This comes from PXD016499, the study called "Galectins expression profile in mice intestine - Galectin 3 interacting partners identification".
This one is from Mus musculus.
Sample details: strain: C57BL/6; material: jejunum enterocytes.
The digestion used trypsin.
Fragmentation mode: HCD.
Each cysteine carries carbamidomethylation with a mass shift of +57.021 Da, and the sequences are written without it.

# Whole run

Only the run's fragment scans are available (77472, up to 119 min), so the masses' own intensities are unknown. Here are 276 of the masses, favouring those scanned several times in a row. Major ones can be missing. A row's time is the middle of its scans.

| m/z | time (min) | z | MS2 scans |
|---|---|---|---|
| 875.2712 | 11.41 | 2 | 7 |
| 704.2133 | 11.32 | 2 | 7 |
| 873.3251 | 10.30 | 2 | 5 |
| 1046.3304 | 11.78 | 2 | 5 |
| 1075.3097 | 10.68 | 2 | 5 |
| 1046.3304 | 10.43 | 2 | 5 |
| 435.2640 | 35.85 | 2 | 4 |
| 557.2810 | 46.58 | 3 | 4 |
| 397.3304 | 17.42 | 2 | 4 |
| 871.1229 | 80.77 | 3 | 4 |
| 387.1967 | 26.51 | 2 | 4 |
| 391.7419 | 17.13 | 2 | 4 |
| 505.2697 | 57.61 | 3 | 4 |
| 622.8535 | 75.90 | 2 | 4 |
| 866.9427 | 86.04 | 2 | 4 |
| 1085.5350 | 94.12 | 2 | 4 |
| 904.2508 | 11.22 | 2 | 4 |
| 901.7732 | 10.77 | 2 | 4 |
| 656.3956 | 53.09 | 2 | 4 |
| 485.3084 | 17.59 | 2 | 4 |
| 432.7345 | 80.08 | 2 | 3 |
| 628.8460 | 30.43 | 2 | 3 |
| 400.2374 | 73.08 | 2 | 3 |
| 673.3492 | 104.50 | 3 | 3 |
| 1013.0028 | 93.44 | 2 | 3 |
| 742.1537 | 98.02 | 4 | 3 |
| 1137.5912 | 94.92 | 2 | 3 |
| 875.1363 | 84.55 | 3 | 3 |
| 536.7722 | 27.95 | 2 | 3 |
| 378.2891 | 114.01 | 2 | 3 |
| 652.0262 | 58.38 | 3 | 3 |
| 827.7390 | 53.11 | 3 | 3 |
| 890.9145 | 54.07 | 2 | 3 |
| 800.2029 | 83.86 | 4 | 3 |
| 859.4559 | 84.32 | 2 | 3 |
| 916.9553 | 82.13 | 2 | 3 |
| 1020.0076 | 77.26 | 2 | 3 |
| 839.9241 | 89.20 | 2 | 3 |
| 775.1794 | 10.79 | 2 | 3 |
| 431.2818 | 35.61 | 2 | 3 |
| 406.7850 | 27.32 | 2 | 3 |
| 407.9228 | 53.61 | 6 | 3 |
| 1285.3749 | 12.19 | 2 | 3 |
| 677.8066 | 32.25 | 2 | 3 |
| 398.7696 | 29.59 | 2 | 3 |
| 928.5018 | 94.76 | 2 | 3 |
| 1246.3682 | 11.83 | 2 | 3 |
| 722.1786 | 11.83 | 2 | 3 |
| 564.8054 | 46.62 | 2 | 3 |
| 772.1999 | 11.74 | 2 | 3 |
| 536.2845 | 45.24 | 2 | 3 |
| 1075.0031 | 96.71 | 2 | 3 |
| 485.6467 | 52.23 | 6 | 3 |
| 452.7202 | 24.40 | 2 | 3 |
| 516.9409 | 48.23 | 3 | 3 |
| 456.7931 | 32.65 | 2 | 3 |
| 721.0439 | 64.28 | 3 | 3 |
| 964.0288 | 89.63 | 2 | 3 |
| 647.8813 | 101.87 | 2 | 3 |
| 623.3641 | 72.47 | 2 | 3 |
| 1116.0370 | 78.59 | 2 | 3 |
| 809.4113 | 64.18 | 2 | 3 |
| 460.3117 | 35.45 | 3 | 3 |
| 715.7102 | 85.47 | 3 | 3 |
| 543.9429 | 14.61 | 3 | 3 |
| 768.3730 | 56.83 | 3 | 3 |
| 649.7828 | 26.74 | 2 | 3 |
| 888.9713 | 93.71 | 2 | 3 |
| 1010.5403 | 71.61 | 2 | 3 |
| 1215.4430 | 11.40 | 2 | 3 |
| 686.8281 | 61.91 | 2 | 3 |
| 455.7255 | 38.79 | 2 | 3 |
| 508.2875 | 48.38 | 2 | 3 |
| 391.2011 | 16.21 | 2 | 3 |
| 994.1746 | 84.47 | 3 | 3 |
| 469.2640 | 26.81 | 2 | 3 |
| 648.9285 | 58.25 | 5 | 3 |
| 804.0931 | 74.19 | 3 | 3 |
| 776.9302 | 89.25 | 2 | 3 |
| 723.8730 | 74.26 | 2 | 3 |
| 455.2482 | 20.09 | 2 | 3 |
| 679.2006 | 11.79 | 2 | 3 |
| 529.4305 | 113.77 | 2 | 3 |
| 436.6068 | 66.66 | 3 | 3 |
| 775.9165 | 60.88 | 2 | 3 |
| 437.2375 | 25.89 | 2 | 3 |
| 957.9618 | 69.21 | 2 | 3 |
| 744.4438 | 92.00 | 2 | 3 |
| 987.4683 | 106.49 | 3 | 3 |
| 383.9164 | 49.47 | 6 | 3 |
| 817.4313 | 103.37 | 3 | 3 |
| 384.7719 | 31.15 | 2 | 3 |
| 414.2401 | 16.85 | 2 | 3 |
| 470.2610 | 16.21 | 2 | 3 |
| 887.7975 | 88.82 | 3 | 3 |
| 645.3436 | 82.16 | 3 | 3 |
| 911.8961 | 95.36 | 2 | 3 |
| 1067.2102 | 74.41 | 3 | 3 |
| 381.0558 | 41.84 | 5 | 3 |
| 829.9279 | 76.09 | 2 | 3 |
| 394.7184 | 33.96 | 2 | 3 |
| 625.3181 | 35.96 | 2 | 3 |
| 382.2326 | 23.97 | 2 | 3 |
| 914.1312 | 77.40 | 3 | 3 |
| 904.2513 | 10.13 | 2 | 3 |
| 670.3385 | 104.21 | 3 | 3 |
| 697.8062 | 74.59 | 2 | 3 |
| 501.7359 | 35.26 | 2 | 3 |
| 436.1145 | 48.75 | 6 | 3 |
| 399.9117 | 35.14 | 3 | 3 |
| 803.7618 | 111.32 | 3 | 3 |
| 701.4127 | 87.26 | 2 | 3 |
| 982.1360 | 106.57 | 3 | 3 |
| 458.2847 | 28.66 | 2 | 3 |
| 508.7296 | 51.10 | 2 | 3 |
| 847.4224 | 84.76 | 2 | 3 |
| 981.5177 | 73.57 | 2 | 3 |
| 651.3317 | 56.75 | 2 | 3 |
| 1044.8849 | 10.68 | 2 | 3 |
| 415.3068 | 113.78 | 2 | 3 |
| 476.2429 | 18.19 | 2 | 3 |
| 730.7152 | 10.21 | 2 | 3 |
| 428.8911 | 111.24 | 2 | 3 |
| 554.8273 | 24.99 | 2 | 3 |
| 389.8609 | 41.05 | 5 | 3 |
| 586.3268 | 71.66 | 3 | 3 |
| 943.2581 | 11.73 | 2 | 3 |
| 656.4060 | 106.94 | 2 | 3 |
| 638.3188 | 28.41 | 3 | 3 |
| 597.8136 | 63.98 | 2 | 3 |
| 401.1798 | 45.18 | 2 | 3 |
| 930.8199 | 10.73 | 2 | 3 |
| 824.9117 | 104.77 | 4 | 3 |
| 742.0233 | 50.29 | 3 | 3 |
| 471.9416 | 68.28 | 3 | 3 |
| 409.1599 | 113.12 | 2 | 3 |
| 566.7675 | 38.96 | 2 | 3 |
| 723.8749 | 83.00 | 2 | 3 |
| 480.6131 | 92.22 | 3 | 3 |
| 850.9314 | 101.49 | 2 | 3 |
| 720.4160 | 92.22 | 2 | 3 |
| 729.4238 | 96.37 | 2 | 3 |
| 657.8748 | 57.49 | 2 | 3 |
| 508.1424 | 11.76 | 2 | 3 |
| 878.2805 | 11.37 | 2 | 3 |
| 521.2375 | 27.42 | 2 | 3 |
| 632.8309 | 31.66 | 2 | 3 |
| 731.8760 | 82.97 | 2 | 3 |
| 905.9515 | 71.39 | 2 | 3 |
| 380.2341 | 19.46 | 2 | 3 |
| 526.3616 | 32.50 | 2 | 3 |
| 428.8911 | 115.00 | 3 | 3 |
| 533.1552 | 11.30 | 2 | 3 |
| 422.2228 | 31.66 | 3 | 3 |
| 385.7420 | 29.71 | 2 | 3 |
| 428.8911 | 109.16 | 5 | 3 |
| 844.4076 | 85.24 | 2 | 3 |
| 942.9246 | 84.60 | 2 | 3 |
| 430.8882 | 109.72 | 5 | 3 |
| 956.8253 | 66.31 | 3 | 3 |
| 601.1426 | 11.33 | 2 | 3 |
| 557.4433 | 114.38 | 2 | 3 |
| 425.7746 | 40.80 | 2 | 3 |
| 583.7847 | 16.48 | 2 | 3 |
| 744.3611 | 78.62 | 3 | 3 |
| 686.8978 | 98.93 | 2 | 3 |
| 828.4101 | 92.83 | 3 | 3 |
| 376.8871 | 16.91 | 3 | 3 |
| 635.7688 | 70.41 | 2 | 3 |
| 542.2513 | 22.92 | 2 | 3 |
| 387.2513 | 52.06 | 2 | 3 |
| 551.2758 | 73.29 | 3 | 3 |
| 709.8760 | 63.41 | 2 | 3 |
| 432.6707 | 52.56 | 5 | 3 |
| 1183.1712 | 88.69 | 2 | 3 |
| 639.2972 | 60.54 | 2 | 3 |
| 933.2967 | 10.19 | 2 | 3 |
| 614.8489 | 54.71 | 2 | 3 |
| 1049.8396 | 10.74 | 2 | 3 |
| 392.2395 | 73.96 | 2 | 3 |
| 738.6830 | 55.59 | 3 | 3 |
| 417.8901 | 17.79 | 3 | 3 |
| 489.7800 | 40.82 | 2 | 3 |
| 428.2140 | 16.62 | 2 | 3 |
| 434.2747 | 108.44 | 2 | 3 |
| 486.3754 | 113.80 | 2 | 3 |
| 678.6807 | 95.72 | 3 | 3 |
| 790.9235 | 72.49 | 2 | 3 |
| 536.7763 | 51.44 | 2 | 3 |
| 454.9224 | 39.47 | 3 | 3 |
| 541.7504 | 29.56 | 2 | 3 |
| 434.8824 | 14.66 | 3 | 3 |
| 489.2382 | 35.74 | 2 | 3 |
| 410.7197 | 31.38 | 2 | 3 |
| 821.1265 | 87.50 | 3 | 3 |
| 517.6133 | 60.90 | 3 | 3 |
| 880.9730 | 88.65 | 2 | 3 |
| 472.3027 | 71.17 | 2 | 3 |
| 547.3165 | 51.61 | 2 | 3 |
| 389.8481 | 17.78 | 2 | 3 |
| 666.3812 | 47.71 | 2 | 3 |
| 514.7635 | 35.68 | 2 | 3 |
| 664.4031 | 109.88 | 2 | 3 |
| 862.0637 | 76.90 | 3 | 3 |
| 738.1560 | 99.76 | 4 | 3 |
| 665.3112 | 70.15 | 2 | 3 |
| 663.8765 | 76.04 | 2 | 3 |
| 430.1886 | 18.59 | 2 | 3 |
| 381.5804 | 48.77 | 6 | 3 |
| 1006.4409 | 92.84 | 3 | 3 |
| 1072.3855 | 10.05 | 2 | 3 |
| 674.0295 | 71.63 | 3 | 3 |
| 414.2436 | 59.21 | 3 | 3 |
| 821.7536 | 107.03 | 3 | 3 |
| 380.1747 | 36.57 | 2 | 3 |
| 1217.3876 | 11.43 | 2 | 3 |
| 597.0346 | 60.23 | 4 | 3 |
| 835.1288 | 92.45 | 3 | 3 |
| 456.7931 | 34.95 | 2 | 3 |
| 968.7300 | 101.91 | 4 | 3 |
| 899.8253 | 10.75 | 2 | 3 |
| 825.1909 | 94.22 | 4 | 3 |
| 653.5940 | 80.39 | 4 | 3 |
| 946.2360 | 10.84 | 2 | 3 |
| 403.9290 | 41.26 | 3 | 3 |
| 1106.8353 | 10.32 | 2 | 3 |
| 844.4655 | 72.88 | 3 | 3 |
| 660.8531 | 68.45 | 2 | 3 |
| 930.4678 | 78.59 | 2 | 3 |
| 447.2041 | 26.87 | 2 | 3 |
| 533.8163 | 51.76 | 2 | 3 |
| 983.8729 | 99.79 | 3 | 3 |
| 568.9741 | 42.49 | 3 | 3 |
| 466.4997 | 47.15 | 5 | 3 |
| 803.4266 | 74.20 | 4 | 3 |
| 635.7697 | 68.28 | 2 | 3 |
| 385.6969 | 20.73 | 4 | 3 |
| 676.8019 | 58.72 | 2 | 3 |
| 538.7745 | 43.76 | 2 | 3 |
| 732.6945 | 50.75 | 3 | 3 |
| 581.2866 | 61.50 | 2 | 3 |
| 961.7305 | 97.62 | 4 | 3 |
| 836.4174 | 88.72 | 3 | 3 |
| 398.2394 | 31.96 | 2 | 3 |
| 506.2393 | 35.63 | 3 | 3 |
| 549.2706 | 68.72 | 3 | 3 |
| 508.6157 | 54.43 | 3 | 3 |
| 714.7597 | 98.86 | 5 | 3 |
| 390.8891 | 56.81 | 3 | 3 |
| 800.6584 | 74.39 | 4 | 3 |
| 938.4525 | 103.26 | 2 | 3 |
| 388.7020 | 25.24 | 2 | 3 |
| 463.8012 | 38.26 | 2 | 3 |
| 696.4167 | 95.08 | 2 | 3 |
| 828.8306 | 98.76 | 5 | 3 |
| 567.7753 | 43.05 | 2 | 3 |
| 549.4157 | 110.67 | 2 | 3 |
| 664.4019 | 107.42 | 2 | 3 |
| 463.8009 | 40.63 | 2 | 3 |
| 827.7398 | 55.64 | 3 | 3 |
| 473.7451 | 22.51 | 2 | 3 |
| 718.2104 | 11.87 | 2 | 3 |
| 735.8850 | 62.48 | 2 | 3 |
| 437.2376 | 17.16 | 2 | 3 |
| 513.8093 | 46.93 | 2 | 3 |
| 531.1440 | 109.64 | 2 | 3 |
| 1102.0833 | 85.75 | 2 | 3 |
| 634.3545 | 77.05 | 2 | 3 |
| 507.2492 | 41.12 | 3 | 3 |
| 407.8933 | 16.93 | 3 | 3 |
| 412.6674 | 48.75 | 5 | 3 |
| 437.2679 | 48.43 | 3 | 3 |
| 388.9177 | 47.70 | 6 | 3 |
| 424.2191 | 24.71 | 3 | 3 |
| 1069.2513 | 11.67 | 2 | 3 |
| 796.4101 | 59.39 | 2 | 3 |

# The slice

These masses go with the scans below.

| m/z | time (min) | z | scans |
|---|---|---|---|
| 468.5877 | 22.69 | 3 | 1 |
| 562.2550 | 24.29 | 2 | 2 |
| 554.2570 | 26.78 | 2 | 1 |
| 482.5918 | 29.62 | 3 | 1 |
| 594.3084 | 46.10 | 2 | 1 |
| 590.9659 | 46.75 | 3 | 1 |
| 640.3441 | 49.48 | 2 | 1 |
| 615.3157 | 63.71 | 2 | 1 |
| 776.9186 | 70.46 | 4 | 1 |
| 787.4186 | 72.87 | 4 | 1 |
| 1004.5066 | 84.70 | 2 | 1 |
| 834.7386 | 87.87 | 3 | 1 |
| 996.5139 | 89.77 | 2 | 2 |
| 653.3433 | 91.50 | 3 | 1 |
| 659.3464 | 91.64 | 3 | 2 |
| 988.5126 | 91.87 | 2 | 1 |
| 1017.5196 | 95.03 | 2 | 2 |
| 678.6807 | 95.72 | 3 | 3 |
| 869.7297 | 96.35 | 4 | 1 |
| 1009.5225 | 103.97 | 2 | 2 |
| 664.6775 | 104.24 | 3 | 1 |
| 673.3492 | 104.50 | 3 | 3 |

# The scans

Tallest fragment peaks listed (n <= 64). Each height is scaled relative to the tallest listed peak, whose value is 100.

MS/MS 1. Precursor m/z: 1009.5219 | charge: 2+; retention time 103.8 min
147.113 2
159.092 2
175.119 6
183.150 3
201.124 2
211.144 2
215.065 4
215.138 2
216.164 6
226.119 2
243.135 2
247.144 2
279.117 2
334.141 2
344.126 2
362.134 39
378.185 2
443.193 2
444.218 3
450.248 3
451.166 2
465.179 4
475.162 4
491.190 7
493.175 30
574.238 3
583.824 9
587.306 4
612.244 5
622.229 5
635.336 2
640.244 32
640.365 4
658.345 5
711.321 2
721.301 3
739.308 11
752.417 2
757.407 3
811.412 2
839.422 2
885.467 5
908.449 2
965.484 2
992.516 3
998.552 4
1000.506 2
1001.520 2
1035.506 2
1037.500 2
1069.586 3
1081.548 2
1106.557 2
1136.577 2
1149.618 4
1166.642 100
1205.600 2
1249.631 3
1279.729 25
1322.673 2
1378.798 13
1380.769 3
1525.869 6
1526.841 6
Explained peaks: 175.119 is y1 +R; 450.248 is y3 +FQ; 587.306 is y4 +H; 658.345 is y5 +A; 757.407 is y6 +V; 885.467 is y7 +Q; 998.552 is y8 +L; 1069.586 is y9 +A; 1166.642 is y10 +P; 583.824 is y10 2+; 1279.729 is y11 +I; 640.365 is y11 2+; 1378.798 is y12 +V; 1525.869 is y13 +F; 215.065 is b2 +(+42.01)-GD; 362.134 is b3 +F; 493.175 is b4 +M; 640.244 is b5 +F; 739.308 is b6 +V; 1149.618 is y10-NH3; 344.126 is b3-H2O; 475.162 is b4-H2O; 622.229 is b5-H2O; 721.301 is b6-H2O; 334.141 is a3; 465.179 is a4; 612.244 is a5; 711.321 is a6; 1000.506 is precursor-H2O 2+; 183.150 is internal IP-CO; 211.144 is internal IP; 247.144 is internal FV; 279.117 is internal FM; 378.185 is internal MFV
ID: (+42.01)-GDFMFVIPALQVAHFQR
Estimated probability: 85%
Next best: none in contention

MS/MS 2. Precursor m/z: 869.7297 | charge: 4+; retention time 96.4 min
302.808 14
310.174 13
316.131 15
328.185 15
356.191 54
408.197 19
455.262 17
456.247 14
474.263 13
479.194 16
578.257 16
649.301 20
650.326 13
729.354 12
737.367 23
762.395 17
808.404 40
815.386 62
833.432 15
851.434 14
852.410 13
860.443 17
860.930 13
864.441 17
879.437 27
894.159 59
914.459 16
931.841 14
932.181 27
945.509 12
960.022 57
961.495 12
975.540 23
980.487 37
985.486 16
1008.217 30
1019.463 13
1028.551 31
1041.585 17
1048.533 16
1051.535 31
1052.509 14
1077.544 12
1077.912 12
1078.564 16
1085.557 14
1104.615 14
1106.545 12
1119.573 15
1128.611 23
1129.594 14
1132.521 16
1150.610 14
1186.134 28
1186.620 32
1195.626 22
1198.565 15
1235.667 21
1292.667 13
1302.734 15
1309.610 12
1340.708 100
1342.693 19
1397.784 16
Explained peaks: 474.263 is y4; 815.386 is y7 +PED; 408.197 is y7 2+; 914.459 is y8 +V; 985.486 is y9 +A; 1195.626 is y11 +PL; 833.432 is y15 2+; 960.022 is y17 2+ +PR; 1028.551 is y18 2+ +H; 1128.611 is y20 2+ +SL; 1186.134 is y21 2+ +D; 1235.667 is y22 2+ +V; 1340.708 is y24 2+ +PI; 894.159 is y24 3+; 931.841 is y25 3+ +L; 356.191 is b3 +NIQ; 455.262 is b4 +V; 310.174 is internal VVE-H2O; 328.185 is internal VVE; 456.247 is internal QVVE; 932.181 is y25 3+ isotope
ID: NIQVVELPIVDSLHPRPPYLPLAVPEDLADR
Estimated probability: 99%
Next best: none in contention

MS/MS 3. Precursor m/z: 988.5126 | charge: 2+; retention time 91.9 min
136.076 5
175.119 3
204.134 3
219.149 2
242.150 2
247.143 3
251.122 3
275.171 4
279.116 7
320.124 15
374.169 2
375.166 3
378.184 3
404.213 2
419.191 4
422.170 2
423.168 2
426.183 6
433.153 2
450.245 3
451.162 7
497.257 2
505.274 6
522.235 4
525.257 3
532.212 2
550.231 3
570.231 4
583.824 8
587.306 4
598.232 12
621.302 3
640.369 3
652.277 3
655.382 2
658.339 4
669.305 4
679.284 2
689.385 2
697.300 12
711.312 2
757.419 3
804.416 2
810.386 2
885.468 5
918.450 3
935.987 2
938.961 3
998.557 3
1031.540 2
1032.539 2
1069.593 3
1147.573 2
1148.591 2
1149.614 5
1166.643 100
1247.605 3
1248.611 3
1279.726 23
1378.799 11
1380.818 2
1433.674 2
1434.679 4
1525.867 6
Relative to scan 1, the neutral mass is about 42.02 Da lighter. The peaks in common include scan 1's y8, y9, y10, y10 2+, y11, y11 2+, y12 and y13. Shifted by that mass: scan 1's b3 to 320.124, b4 to 451.162, b5 to 598.232, b6 to 697.300.
Explained peaks: 175.119 is y1 +R; 450.245 is y3 +FQ; 587.306 is y4 +H; 658.339 is y5 +A; 885.468 is y7 +QV; 998.557 is y8 +L; 1069.593 is y9 +A; 1166.643 is y10 +P; 583.824 is y10 2+; 1279.726 is y11 +I; 640.369 is y11 2+; 1378.799 is y12 +V; 1525.867 is y13 +F; 320.124 is b3 +GDF; 451.162 is b4 +M; 598.232 is b5 +F; 697.300 is b6 +V; 810.386 is b7 +I; 1149.614 is y10-NH3; 433.153 is b4-H2O; 679.284 is b6-H2O; 423.168 is a4; 669.305 is a6; 219.149 is internal FV-CO; 242.150 is internal LQ; 247.143 is internal FV; 251.122 is internal FM-CO; 279.116 is internal FM; 378.184 is internal MFV; 426.183 is internal FMF; 525.257 is internal FMFV
ID: GDFMFVIPALQVAHFQR
Estimated probability: 99%
Next best: none in contention

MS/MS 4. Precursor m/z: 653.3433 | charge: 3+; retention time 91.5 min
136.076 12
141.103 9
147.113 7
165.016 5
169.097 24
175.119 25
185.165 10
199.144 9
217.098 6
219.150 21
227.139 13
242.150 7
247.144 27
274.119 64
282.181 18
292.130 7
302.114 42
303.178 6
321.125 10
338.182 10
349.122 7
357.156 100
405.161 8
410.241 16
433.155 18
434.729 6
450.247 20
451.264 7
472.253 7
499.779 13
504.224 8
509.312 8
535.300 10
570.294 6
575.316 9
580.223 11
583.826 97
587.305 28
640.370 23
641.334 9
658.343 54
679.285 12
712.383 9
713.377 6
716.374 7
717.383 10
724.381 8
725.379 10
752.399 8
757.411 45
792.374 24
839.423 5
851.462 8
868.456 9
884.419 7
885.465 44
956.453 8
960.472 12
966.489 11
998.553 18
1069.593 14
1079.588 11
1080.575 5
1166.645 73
Compared with scan 3, this peptide measures about 18.00 Da lighter. Shared peaks include that scan's y4, y5, y7, y8, y9, y10, y10 2+ and y11 2+. Shifted by that mass: scan 3's b3 to 302.114, b4 to 433.155, b5 to 580.223, b6 to 679.285, b7 to 792.374.
Explained peaks: 175.119 is y1 +R; 303.178 is y2 +Q; 450.247 is y3 +F; 587.305 is y4 +H; 658.343 is y5 +A; 757.411 is y6 +V; 885.465 is y7 +Q; 998.553 is y8 +L; 499.779 is y8 2+; 1069.593 is y9 +A; 535.300 is y9 2+; 1166.645 is y10 +P; 583.826 is y10 2+; 640.370 is y11 2+ +I; 302.114 is b3 +GD(-18.01)F; 433.155 is b4 +M; 580.223 is b5 +F; 679.285 is b6 +V; 792.374 is b7 +I; 960.472 is b9 +PA; 434.729 is y7-NH3 2+; 575.316 is y10-NH3 2+; 274.119 is a3; 405.161 is a4; 141.103 is internal PA-CO; 169.097 is internal PA; 219.150 is internal FV-CO; 242.150 is internal LQ; 247.144 is internal FV; 282.181 is internal IPA; 410.241 is internal PALQ; 509.312 is internal PALQV
ID: GD(-18.01)FMFVIPALQVAHFQR
Estimated probability: 85%
Next best: none in contention

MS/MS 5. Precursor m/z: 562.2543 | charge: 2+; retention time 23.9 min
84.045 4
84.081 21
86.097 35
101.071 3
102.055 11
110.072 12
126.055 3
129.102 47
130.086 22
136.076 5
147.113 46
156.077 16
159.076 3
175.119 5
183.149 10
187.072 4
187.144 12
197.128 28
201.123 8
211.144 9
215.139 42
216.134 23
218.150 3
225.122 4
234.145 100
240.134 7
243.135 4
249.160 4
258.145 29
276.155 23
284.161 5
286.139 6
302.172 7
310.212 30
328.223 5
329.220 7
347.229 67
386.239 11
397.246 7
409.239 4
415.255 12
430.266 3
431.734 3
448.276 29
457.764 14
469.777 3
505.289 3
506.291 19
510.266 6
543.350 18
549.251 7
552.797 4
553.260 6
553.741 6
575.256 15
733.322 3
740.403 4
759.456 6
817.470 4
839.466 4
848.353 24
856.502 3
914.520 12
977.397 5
Explained peaks: 147.113 is y1 +K; 276.155 is y2 +E; 549.251 is y5 +GTD; 575.256 is b4; 733.322 is b6 +GT; 848.353 is b7 +D; 977.397 is b8 +E; 129.102 is y1-H2O; 130.086 is y1-NH3; 258.145 is y2-H2O; 553.741 is precursor-NH3 2+; 84.045 is Imm-E-H2O; 84.081 is Imm-K-NH3; 102.055 is Imm-E
ID: (+42.01)-RFNDGTDEK
Estimated probability: 65%
Next best: none in contention

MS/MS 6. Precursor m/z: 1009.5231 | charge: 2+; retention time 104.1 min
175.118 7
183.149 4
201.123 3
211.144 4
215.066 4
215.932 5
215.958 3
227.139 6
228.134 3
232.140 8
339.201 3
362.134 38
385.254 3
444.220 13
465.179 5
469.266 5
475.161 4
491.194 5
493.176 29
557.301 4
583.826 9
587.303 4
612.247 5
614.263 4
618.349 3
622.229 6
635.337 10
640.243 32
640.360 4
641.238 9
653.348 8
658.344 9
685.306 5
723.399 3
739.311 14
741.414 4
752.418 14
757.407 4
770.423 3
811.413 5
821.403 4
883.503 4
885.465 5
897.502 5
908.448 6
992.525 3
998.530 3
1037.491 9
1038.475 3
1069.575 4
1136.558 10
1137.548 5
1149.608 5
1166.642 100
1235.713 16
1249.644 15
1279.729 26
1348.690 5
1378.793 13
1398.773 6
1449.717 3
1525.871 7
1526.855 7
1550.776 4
The same precursor as scan 1 and at about the same time. Recurring here: scan 1's y7, y9, y10, y10 2+, y11, y11 2+, y12 and y13.
Explained peaks: 175.118 is y1 +R; 587.303 is y4 +HFQ; 658.344 is y5 +A; 757.407 is y6 +V; 885.465 is y7 +Q; 1069.575 is y9 +AL; 1166.642 is y10 +P; 583.826 is y10 2+; 1279.729 is y11 +I; 640.360 is y11 2+; 1378.793 is y12 +V; 1525.871 is y13 +F; 215.066 is b2 +(+42.01)-GD; 362.134 is b3 +F; 493.176 is b4 +M; 640.243 is b5 +F; 739.311 is b6 +V; 1149.608 is y10-NH3; 475.161 is b4-H2O; 622.229 is b5-H2O; 1550.776 is b14-H2O; 465.179 is a4; 612.247 is a5; 183.149 is internal IP-CO; 211.144 is internal IP; 228.134 is internal QV
ID: (+42.01)-GDFMFVIPALQVAHFQR
Estimated probability: 90%
Next best: none in contention

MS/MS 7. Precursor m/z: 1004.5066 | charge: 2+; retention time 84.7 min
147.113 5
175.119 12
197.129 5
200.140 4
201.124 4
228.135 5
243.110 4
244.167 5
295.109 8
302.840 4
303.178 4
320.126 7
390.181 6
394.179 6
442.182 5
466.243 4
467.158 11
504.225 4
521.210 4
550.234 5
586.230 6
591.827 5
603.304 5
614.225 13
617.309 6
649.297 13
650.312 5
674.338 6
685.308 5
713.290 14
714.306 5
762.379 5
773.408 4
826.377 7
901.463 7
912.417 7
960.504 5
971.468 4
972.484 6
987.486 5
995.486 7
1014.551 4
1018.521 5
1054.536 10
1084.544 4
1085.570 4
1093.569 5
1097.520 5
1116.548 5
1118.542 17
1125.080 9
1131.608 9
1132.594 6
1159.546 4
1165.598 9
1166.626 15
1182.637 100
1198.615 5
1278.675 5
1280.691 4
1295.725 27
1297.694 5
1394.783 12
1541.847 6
Explained peaks: 175.119 is y1 +R; 303.178 is y2 +Q; 603.304 is y4 +H(+15.99)F; 674.338 is y5 +A; 773.408 is y6 +V; 901.463 is y7 +Q; 1014.551 is y8 +L; 1085.570 is y9 +A; 1182.637 is y10 +P; 591.827 is y10 2+; 1295.725 is y11 +I; 1394.783 is y12 +V; 1541.847 is y13 +F; 320.126 is b3 +GDF; 467.158 is b4 +M(+15.99); 614.225 is b5 +F; 713.290 is b6 +V; 826.377 is b7 +I; 1165.598 is y10-NH3; 1278.675 is y11-NH3; 649.297 is b6-CH4SO; 762.379 is b7-CH4SO; 586.230 is a5; 995.486 is precursor-H2O 2+; 200.140 is internal QV-CO; 228.135 is internal QV; 295.109 is internal FM(+15.99); 394.179 is internal M(+15.99)FV; 442.182 is internal FM(+15.99)F
ID: GDFM(+15.99)FVIPALQVAH(+15.99)FQR
Estimated probability: 50%
Next best: none in contention

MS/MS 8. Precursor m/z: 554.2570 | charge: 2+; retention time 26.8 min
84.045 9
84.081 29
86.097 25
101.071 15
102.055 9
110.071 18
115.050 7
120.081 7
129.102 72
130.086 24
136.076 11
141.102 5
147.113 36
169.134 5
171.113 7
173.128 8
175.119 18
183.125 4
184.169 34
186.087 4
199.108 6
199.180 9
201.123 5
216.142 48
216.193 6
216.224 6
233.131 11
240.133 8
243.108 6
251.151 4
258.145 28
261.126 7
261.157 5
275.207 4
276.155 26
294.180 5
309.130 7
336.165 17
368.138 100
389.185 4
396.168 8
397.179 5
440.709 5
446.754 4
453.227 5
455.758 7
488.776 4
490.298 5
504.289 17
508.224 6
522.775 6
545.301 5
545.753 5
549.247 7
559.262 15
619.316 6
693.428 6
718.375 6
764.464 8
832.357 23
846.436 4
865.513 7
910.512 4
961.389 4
Explained peaks: 147.113 is y1 +K; 276.155 is y2 +E; 549.247 is y5 +GTD; 183.125 is b1 +(+26.02)-R; 559.262 is b4 +FND; 832.357 is b7 +GTD; 129.102 is y1-H2O; 130.086 is y1-NH3; 258.145 is y2-H2O; 84.045 is Imm-E-H2O; 84.081 is Imm-K-NH3; 102.055 is Imm-E; 120.081 is Imm-F
ID: (+26.02)-RFNDGTDEK
Estimated probability: 80%
Next best: none in contention

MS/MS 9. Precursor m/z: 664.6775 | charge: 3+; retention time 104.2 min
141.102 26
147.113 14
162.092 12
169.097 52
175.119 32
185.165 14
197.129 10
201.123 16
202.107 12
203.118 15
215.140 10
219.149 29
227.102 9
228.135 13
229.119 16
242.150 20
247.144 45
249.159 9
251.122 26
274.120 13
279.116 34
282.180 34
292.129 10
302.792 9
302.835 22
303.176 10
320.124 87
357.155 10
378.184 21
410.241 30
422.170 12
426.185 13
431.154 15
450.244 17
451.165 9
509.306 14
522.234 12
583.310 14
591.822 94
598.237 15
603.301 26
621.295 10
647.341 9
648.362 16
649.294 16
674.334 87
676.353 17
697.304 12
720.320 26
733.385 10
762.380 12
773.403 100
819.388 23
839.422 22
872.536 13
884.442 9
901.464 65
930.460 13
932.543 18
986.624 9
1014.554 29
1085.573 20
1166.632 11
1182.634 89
Compared with scan 3, this peptide measures about 16.00 Da heavier. The peaks in common include scan 3's b3, b4, b5, b6, y1 and y3. Shifted by that mass: that scan's y4 to 603.301, y5 to 674.334, y7 to 901.464, y8 to 1014.554, y9 to 1085.573.
Explained peaks: 175.119 is y1 +R; 303.176 is y2 +Q; 450.244 is y3 +F; 603.301 is y4 +H(+15.99); 674.334 is y5 +A; 773.403 is y6 +V; 901.464 is y7 +Q; 1014.554 is y8 +L; 1085.573 is y9 +A; 1182.634 is y10 +P; 591.822 is y10 2+; 648.362 is y11 2+ +I; 320.124 is b3 +GDF; 451.165 is b4 +M; 598.237 is b5 +F; 697.304 is b6 +V; 884.442 is y7-NH3; 583.310 is y10-NH3 2+; 292.129 is a3; 141.102 is internal PA-CO; 169.097 is internal PA; 219.149 is internal FV-CO; 228.135 is internal QV; 242.150 is internal LQ; 247.144 is internal FV; 251.122 is internal FM-CO; 279.116 is internal FM; 282.180 is internal IPA; 378.184 is internal MFV; 410.241 is internal PALQ; 426.185 is internal FMF; 509.306 is internal PALQV
ID: GDFMFVIPALQVAH(+15.99)FQR
Estimated probability: 90%
Next best: none in contention

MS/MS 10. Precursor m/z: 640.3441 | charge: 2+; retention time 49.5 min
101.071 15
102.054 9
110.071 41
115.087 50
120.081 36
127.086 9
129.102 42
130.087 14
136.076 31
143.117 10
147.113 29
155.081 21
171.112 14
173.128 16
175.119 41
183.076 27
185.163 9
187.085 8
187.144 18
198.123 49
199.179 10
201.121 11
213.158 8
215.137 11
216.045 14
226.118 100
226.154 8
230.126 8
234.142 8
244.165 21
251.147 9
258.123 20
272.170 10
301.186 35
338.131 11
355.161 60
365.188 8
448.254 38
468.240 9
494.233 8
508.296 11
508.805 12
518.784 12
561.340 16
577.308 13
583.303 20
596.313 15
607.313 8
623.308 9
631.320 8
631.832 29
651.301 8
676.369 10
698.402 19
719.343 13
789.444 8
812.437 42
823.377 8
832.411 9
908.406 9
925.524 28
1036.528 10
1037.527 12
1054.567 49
Explained peaks: 147.113 is y1 +K; 244.165 is y2 +P; 301.186 is y3 +G; 448.254 is y4 +F; 561.340 is y5 +L; 698.402 is y6 +H; 812.437 is y7 +N; 925.524 is y8 +I; 1054.567 is y9 +E; 226.118 is b2 +(+26.02)-AQ; 355.161 is b3 +E; 468.240 is b4 +I; 719.343 is b6 +NH; 1036.528 is b9 +LFG; 129.102 is y1-H2O; 130.087 is y1-NH3; 226.154 is y2-H2O; 518.784 is y9-H2O 2+; 583.303 is y10-NH3 2+; 338.131 is b3-NH3; 198.123 is a2; 631.832 is precursor-NH3 2+; 127.086 is internal GP-CO; 155.081 is internal GP; 494.233 is internal EINH; 101.071 is Imm-Q; 102.054 is Imm-E; 110.071 is Imm-H; 120.081 is Imm-F; 1037.527 is b9 isotope
ID: (+26.02)-AQEINHLFGPK
Estimated probability: 90%
Next best: none in contention

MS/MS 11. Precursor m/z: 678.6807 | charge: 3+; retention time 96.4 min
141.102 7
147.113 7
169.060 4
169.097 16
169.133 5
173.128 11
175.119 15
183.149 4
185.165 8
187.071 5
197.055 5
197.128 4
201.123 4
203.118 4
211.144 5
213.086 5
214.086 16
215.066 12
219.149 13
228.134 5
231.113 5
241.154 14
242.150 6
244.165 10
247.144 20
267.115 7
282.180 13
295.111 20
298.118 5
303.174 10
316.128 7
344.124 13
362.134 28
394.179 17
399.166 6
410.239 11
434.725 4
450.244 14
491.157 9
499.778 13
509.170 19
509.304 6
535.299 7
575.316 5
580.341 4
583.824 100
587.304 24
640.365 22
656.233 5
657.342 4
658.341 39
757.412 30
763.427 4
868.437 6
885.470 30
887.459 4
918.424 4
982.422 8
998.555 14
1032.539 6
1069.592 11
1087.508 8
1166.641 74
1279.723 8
Relative to scan 6, this peptide measures about 15.99 Da heavier. The peaks in common include that scan's y5, y6, y7, y9, y10, y10 2+, y11 and y11 2+. Shifted by that mass: scan 6's b4 to 509.170, b5 to 656.233.
Explained peaks: 175.119 is y1 +R; 303.174 is y2 +Q; 450.244 is y3 +F; 587.304 is y4 +H; 658.341 is y5 +A; 757.412 is y6 +V; 885.470 is y7 +Q; 998.555 is y8 +L; 499.778 is y8 2+; 1069.592 is y9 +A; 535.299 is y9 2+; 1166.641 is y10 +P; 583.824 is y10 2+; 1279.723 is y11 +I; 640.365 is y11 2+; 763.427 is y13 2+ +FV; 215.066 is b2 +(+42.01)-GD; 362.134 is b3 +F; 509.170 is b4 +M(+15.99); 656.233 is b5 +F; 868.437 is y7-NH3; 434.725 is y7-NH3 2+; 575.316 is y10-NH3 2+; 197.055 is b2-H2O; 344.124 is b3-H2O; 491.157 is b4-H2O; 187.071 is a2; 657.342 is precursor-CH4SO 3+; 141.102 is internal PA-CO; 169.097 is internal PA; 183.149 is internal IP-CO; 211.144 is internal IP; 219.149 is internal FV-CO; 228.134 is internal QV; 242.150 is internal LQ; 247.144 is internal FV; 267.115 is internal FM(+15.99)-CO; 282.180 is internal IPA; 295.111 is internal FM(+15.99); 394.179 is internal M(+15.99)FV; 410.239 is internal PALQ; 509.304 is internal PALQV; 580.341 is internal PALQVA
ID: (+42.01)-GDFM(+15.99)FVIPALQVAHFQR
Estimated probability: 85%
Next best: none in contention

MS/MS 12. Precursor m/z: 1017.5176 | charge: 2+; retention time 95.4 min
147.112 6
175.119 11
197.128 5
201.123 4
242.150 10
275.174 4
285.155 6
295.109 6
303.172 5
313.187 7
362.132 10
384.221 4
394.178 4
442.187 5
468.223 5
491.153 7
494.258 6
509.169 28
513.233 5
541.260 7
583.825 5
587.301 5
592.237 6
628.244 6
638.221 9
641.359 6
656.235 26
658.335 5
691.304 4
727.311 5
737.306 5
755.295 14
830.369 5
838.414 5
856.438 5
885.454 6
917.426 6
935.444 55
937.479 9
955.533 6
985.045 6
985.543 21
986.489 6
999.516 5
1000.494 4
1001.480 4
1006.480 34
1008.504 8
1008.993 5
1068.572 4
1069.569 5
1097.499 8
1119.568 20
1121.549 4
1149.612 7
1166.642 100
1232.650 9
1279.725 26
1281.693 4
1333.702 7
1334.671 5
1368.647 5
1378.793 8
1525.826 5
The same neutral mass as scan 11, in a different charge state. The peaks in common include scan 11's y2, y4, y5, y7, y9, y10, y10 2+ and y11.
Explained peaks: 175.119 is y1 +R; 303.172 is y2 +Q; 587.301 is y4 +HF; 658.335 is y5 +A; 885.454 is y7 +QV; 1069.569 is y9 +AL; 1166.642 is y10 +P; 583.825 is y10 2+; 1279.725 is y11 +I; 1378.793 is y12 +V; 1525.826 is y13 +F; 362.132 is b3 +(+42.01)-GDF; 509.169 is b4 +M(+15.99); 656.235 is b5 +F; 755.295 is b6 +V; 1149.612 is y10-NH3; 491.153 is b4-H2O; 592.237 is b5-CH4SO; 638.221 is b5-H2O; 691.304 is b6-CH4SO; 737.306 is b6-H2O; 628.244 is a5; 727.311 is a6; 1008.504 is precursor-H2O 2+; 1008.993 is precursor-NH3 2+; 242.150 is internal LQ; 295.109 is internal FM(+15.99); 313.187 is internal ALQ; 394.178 is internal M(+15.99)FV
ID: (+42.01)-GDFM(+15.99)FVIPALQVAHFQR
Estimated probability: 85%
Next best: none in contention

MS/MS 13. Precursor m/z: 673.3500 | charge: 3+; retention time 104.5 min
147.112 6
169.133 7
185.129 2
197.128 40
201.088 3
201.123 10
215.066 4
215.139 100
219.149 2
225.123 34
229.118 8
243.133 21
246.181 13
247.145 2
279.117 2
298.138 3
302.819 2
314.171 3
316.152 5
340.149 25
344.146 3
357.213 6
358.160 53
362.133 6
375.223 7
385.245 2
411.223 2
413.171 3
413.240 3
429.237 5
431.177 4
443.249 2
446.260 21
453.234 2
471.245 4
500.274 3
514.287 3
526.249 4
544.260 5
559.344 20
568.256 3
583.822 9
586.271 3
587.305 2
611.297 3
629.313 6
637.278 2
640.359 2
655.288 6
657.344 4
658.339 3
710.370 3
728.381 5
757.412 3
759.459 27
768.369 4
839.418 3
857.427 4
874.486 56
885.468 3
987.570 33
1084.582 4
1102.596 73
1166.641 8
Explained peaks: 587.305 is y4; 658.339 is y5 +A; 757.412 is y6 +V; 885.468 is y7 +Q; 1166.641 is y10 +PAL; 583.822 is y10 2+; 640.359 is y11 2+ +I; 215.066 is b2 +(+42.01)-GD; 362.133 is b3 +F
ID: (+42.01)-GDFMFVIPALQVAHFQR
Estimated probability: 35%
Next best: none in contention

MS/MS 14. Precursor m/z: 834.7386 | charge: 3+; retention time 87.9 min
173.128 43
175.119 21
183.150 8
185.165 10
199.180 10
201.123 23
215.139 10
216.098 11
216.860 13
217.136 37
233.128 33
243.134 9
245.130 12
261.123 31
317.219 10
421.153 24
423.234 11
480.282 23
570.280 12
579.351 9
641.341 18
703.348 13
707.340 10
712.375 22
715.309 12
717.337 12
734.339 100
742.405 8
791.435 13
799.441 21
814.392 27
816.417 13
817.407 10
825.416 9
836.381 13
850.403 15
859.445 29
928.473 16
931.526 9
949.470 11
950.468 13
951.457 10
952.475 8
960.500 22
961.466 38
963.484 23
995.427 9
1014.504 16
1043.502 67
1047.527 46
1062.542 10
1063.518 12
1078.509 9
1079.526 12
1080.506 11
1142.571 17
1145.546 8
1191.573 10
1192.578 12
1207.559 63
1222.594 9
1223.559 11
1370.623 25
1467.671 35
Explained peaks: 317.219 is y3 +GLK; 480.282 is y4 +Y; 579.351 is y5 +V; 742.405 is y6 +Y; 799.441 is y7 +G; 928.473 is y8 +E; 1043.502 is y9 +D; 1142.571 is y10 +V; 245.130 is b2 +MI; 814.392 is b7; 961.466 is b8 +F; 1145.546 is b10 +PS; 1063.518 is y19-NH3 2+; 217.136 is a2
ID: MIDFAHVFPSNTVDEGYVYGLK
Estimated probability: 99%
Next best: none in contention
Another precursor seems to contribute: IVKPNGEKPDEFESGISQALLELEMNSDLK, charge 4, m/z 833.43; its peaks: 707.340 is y6; 836.381 is y7; 949.470 is y8; 1078.509 is y9

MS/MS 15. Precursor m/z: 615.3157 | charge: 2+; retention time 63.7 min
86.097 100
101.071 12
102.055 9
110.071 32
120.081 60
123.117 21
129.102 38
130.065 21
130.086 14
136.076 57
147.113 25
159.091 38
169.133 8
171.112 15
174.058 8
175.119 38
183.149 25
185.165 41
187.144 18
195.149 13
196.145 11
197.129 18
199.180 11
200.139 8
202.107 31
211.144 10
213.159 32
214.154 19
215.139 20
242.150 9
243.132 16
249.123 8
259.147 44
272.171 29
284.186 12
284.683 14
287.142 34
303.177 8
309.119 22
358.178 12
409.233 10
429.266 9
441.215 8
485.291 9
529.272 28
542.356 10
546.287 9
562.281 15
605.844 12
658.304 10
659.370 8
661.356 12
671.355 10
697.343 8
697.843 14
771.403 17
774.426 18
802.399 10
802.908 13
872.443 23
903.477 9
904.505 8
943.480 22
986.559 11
Explained peaks: 175.119 is y1 +R; 303.177 is y2 +Q; 529.272 is y4 +PE; 771.403 is y6 +LE; 872.443 is y7 +T; 943.480 is y8 +A; 174.058 is b1 +(+26.02)-M(+15.99); 287.142 is b2 +L; 358.178 is b3 +A; 441.215 is b4-H2O; 259.147 is a2; 86.097 is Imm-L/I; 101.071 is Imm-Q; 102.055 is Imm-E
ID: (+26.02)-M(+15.99)LATLEPEQR
Estimated probability: 90%
Next best: none in contention

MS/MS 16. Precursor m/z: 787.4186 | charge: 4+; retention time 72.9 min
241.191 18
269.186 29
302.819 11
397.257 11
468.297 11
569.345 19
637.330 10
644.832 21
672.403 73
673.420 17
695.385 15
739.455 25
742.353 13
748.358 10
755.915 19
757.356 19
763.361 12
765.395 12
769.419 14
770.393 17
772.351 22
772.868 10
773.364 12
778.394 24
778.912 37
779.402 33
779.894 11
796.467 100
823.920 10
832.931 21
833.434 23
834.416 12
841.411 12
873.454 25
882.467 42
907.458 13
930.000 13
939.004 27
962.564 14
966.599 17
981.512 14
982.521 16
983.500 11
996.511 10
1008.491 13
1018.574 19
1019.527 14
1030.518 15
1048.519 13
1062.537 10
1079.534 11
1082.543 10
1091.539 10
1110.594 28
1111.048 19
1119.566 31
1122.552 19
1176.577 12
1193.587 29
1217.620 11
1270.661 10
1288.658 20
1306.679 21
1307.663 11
Explained peaks: 397.257 is y3 +HLK; 468.297 is y4 +A; 569.345 is y5 +T; 739.455 is y7 +GL; 796.467 is y8 +G; 1270.661 is y13; 832.931 is b13 2+; 882.467 is b14 2+ +V; 939.004 is b15 2+ +I; 1119.566 is b19 2+; 823.920 is b13-H2O 2+; 873.454 is b14-H2O 2+; 930.000 is b15-H2O 2+; 1082.543 is b18-NH3 2+; 1111.048 is b19-NH3 2+; 833.434 is b13 2+ isotope
ID: (+42.01)-WLLQHTEYRPQVAVICGSGLGGLTAHLK
Estimated probability: 30%
Next best: none in contention

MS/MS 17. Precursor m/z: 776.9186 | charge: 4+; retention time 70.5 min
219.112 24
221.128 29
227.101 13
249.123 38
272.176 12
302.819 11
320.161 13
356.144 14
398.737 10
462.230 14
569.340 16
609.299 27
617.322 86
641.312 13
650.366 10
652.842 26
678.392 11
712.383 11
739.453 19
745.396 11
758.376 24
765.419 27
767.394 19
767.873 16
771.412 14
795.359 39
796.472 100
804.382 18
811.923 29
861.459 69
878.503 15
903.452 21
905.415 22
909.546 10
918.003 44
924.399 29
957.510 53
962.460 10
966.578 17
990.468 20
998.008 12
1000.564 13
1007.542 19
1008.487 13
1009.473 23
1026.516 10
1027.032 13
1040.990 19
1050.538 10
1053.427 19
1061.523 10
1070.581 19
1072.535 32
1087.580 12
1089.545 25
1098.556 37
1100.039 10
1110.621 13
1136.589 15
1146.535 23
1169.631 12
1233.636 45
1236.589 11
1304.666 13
Explained peaks: 569.340 is y5; 739.453 is y7 +GL; 796.472 is y8 +G; 398.737 is y8 2+; 909.546 is y9 +L; 966.578 is y10 +G; 1110.621 is y12 +GS; 811.923 is b13 2+; 861.459 is b14 2+ +V; 918.003 is b15 2+ +I; 998.008 is b16 2+ +C; 1026.516 is b17 2+ +G; 1098.556 is b19 2+ +SG; 767.394 is b12-H2O 2+; 1061.523 is b18-NH3 2+; 1089.545 is b19-H2O 2+; 272.176 is a2
ID: WLLQHTEYRPQVAVICGSGLGGLTAHLK
Estimated probability: 90%
Next best: none in contention
Another precursor seems to contribute: AFVHWYVGEGMEEGEFSEAR, charge 3, m/z 777.35; its peaks: 219.112 is b2; 462.230 is y4; 609.299 is y5; 795.359 is y7; 804.382 is b6; 903.452 is b7; 924.399 is y8; 1146.535 is b10

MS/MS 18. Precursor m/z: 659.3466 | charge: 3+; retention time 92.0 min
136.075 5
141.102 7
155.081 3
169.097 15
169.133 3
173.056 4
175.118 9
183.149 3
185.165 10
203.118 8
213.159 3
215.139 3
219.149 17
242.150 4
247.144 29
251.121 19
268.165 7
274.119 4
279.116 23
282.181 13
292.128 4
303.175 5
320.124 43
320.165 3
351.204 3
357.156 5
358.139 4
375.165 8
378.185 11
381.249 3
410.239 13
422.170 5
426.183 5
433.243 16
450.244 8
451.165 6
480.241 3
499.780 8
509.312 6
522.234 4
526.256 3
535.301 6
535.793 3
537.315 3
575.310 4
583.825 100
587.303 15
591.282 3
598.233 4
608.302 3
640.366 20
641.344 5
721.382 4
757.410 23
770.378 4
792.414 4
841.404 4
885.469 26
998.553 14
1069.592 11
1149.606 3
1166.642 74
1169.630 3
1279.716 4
Same neutral mass as scan 3, in a different charge state and at about the same time. Recurring here: that scan's y4, y7, y8, y9, y10, y10 2+, y11 and y11 2+.
Explained peaks: 175.118 is y1 +R; 303.175 is y2 +Q; 450.244 is y3 +F; 587.303 is y4 +H; 757.410 is y6 +VA; 885.469 is y7 +Q; 998.553 is y8 +L; 499.780 is y8 2+; 1069.592 is y9 +A; 535.301 is y9 2+; 1166.642 is y10 +P; 583.825 is y10 2+; 1279.716 is y11 +I; 640.366 is y11 2+; 173.056 is b2 +GD; 320.124 is b3 +F; 451.165 is b4 +M; 598.233 is b5 +F; 1149.606 is y10-NH3; 575.310 is y10-NH3 2+; 292.128 is a3; 141.102 is internal PA-CO; 169.097 is internal PA; 185.165 is internal VI-CO; 213.159 is internal VI; 219.149 is internal FV-CO; 242.150 is internal LQ; 247.144 is internal FV; 251.121 is internal FM-CO; 279.116 is internal FM; 282.181 is internal IPA; 378.185 is internal MFV; 381.249 is internal VIPA; 410.239 is internal PALQ; 426.183 is internal FMF; 509.312 is internal PALQV
ID: GDFMFVIPALQVAHFQR
Estimated probability: 99%
Next best: none in contention

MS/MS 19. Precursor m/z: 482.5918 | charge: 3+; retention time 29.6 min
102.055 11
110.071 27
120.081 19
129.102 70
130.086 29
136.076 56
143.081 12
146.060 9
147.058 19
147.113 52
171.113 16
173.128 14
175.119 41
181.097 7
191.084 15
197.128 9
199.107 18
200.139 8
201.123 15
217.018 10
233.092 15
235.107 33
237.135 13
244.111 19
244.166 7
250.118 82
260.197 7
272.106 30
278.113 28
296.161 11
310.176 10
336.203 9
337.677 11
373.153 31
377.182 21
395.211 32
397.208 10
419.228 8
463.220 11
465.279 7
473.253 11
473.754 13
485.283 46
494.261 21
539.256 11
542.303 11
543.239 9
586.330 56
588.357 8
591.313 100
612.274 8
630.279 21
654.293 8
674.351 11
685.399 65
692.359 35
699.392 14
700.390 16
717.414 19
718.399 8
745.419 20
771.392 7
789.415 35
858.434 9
Explained peaks: no ion series assigned
ID: unknown

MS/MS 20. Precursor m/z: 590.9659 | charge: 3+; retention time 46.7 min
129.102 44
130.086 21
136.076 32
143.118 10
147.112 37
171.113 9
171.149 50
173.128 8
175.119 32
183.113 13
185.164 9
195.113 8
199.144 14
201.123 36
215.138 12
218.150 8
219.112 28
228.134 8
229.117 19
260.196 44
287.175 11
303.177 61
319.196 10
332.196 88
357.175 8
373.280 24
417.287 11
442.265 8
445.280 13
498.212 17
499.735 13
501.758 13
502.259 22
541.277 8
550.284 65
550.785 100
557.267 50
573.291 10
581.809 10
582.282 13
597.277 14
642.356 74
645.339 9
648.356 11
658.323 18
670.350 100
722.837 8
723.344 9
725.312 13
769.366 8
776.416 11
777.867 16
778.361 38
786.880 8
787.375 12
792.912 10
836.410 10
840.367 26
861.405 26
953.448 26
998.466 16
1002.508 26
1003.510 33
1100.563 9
Explained peaks: 175.119 is y1 +R; 303.177 is y2 +Q; 645.339 is y5 +NLD; 861.405 is y7 +SE; 998.466 is y8 +H; 499.735 is y8 2+; 658.323 is y11 2+ +FGL; 722.837 is y12 2+ +E; 786.880 is y13 2+ +Q; 836.410 is y14 2+ +V; 199.144 is b2 +VV; 777.867 is y13-H2O 2+; 778.361 is y13-NH3 2+; 171.149 is a2; 357.175 is internal VQE; 723.344 is y12 2+ isotope; 787.375 is y13 2+ isotope
ID: VVQEFGLHSENLDQR
Estimated probability: 99%
Next best: none in contention
Another precursor seems to contribute: DREVGIPPEQSLETAK, charge 3, m/z 590.31; its peaks: 147.112 is y1; 218.150 is y2; 319.196 is y3; 557.267 is b5; 648.356 is y6; 670.350 is b6; 776.416 is y7; 1002.508 is y9

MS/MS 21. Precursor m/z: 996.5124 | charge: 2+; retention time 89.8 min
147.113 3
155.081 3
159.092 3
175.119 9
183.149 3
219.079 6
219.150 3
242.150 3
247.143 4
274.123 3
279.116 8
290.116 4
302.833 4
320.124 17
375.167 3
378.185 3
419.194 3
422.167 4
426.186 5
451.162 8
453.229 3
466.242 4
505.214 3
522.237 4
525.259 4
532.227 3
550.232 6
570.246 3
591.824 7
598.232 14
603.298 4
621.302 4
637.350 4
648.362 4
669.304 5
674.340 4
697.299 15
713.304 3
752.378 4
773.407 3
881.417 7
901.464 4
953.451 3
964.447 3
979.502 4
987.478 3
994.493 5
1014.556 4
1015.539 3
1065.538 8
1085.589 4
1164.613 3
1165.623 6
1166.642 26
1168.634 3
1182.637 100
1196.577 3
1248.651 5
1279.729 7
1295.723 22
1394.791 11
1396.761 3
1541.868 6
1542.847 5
The same neutral mass as scan 9, in a different charge state, but 14 min earlier. The peaks in common include that scan's y5, y6, y7, y8, y9, y10, y10 2+ and y11 2+.
Explained peaks: 175.119 is y1 +R; 603.298 is y4 +H(+15.99)FQ; 674.340 is y5 +A; 773.407 is y6 +V; 901.464 is y7 +Q; 1014.556 is y8 +L; 1085.589 is y9 +A; 1182.637 is y10 +P; 591.824 is y10 2+; 1295.723 is y11 +I; 648.362 is y11 2+; 1394.791 is y12 +V; 1541.868 is y13 +F; 320.124 is b3 +GDF; 451.162 is b4 +M; 598.232 is b5 +F; 697.299 is b6 +V; 1165.623 is y10-NH3; 669.304 is a6; 219.150 is internal FV-CO; 242.150 is internal LQ; 247.143 is internal FV; 279.116 is internal FM; 378.185 is internal MFV; 426.186 is internal FMF
ID: GDFMFVIPALQVAH(+15.99)FQR
Estimated probability: 99%
Next best: none in contention
Another precursor seems to contribute: M(+15.99)AAISESNINLCGSHCGVSIGEDGPSQMALEDLAMFR, charge 4, m/z 996.70; its peaks: 219.079 is b2; 290.116 is b3; 453.229 is y3; 637.350 is y5; 752.378 is y6; 881.417 is y7; 1065.538 is y9; 1196.577 is y10

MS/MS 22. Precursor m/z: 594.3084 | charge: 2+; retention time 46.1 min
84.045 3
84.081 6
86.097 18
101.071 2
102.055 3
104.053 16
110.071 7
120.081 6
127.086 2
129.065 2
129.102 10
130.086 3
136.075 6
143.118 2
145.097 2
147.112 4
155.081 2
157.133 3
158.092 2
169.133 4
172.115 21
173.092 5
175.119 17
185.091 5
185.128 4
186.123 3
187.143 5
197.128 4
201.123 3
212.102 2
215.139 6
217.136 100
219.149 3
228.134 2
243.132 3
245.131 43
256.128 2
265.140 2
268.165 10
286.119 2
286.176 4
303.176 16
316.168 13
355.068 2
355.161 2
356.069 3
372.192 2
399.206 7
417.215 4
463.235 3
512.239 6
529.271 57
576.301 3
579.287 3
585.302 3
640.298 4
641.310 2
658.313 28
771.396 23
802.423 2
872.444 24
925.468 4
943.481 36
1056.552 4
Against scan 15, this peptide measures about 42.01 Da lighter. The peaks in common include that scan's y1, y2, y4, y6, y7 and y8. Shifted by that mass: that scan's b2 to 245.131, b3 to 316.168.
Explained peaks: 175.119 is y1 +R; 303.176 is y2 +Q; 529.271 is y4 +PE; 658.313 is y5 +E; 771.396 is y6 +L; 872.444 is y7 +T; 943.481 is y8 +A; 245.131 is b2 +ML; 316.168 is b3 +A; 417.215 is b4 +T; 158.092 is y1-NH3; 512.239 is y4-NH3; 640.298 is y5-H2O; 925.468 is y8-H2O; 463.235 is y8-H2O 2+; 399.206 is b4-H2O; 217.136 is a2; 585.302 is precursor-H2O 2+; 145.097 is internal AT-CO; 155.081 is internal AT-H2O; 157.133 is internal LA-CO; 173.092 is internal AT; 185.128 is internal LA; 187.143 is internal TL-CO; 197.128 is internal TL-H2O; 215.139 is internal TL; 243.132 is internal LE; 268.165 is internal LAT-H2O; 286.176 is internal LAT; 355.161 is internal PEQ; 84.045 is Imm-E-H2O; 86.097 is Imm-L/I; 101.071 is Imm-Q; 102.055 is Imm-E; 104.053 is Imm-M
ID: MLATLEPEQR
Estimated probability: 99%
Next best: none in contention

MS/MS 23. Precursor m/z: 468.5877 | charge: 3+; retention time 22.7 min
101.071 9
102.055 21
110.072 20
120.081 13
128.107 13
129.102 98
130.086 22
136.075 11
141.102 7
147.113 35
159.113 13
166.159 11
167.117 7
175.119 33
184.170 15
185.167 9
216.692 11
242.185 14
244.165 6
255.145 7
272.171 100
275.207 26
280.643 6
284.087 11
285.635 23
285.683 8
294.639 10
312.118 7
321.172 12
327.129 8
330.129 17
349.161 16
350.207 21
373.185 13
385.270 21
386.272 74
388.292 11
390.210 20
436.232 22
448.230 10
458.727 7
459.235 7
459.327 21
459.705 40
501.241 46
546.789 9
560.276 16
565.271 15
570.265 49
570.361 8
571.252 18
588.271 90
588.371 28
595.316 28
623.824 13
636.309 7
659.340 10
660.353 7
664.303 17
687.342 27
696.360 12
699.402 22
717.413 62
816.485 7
Explained peaks: 147.113 is y1 +K; 275.207 is y2 +K; 388.292 is y3 +L; 459.327 is y4 +A; 588.371 is y5 +E; 717.413 is y6 +E; 816.485 is y7 +V; 373.185 is b3 +RES; 501.241 is b4 +Q; 588.271 is b5 +S; 294.639 is b5 2+; 687.342 is b6 +V; 129.102 is y1-H2O; 130.086 is y1-NH3; 570.361 is y5-H2O; 285.683 is y5-H2O 2+; 699.402 is y6-H2O; 350.207 is y6-H2O 2+; 570.265 is b5-H2O; 571.252 is b5-NH3; 285.635 is b5-H2O 2+; 560.276 is a5; 242.185 is internal LK; 312.118 is internal EEA-H2O; 330.129 is internal EEA; 101.071 is Imm-Q; 102.055 is Imm-E
ID: RESQSVEEALKK
Estimated probability: 99%
Next best: none in contention

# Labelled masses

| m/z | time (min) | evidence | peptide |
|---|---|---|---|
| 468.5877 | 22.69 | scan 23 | RESQSVEEALKK |
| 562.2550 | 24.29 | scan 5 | (+42.01)-RFNDGTDEK (uncertain) |
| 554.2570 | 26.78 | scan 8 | (+26.02)-RFNDGTDEK (uncertain) |
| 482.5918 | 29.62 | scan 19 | not assigned |
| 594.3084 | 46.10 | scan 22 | MLATLEPEQR |
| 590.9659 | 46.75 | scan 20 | VVQEFGLHSENLDQR |
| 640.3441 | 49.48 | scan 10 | (+26.02)-AQEINHLFGPK |
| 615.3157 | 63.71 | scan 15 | (+26.02)-M(+15.99)LATLEPEQR |
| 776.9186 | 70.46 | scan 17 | WLLQHTEYRPQVAVICGSGLGGLTAHLK |
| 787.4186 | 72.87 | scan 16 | (+42.01)-WLLQHTEYRPQVAVICGSGLGGLTAHLK (only a guess) |
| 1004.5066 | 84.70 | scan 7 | GDFM(+15.99)FVIPALQVAH(+15.99)FQR (uncertain) |
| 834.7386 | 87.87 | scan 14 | MIDFAHVFPSNTVDEGYVYGLK |
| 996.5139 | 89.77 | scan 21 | GDFMFVIPALQVAH(+15.99)FQR |
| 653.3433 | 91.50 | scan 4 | GD(-18.01)FMFVIPALQVAHFQR |
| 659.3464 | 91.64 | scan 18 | GDFMFVIPALQVAHFQR |
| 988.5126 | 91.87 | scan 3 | GDFMFVIPALQVAHFQR |
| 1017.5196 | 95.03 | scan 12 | (+42.01)-GDFM(+15.99)FVIPALQVAHFQR |
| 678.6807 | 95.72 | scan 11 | (+42.01)-GDFM(+15.99)FVIPALQVAHFQR |
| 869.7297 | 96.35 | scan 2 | NIQVVELPIVDSLHPRPPYLPLAVPEDLADR |
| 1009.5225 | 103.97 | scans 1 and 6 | (+42.01)-GDFMFVIPALQVAHFQR |
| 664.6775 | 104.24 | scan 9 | GDFMFVIPALQVAH(+15.99)FQR |
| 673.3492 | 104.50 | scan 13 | (+42.01)-GDFMFVIPALQVAHFQR (only a guess) |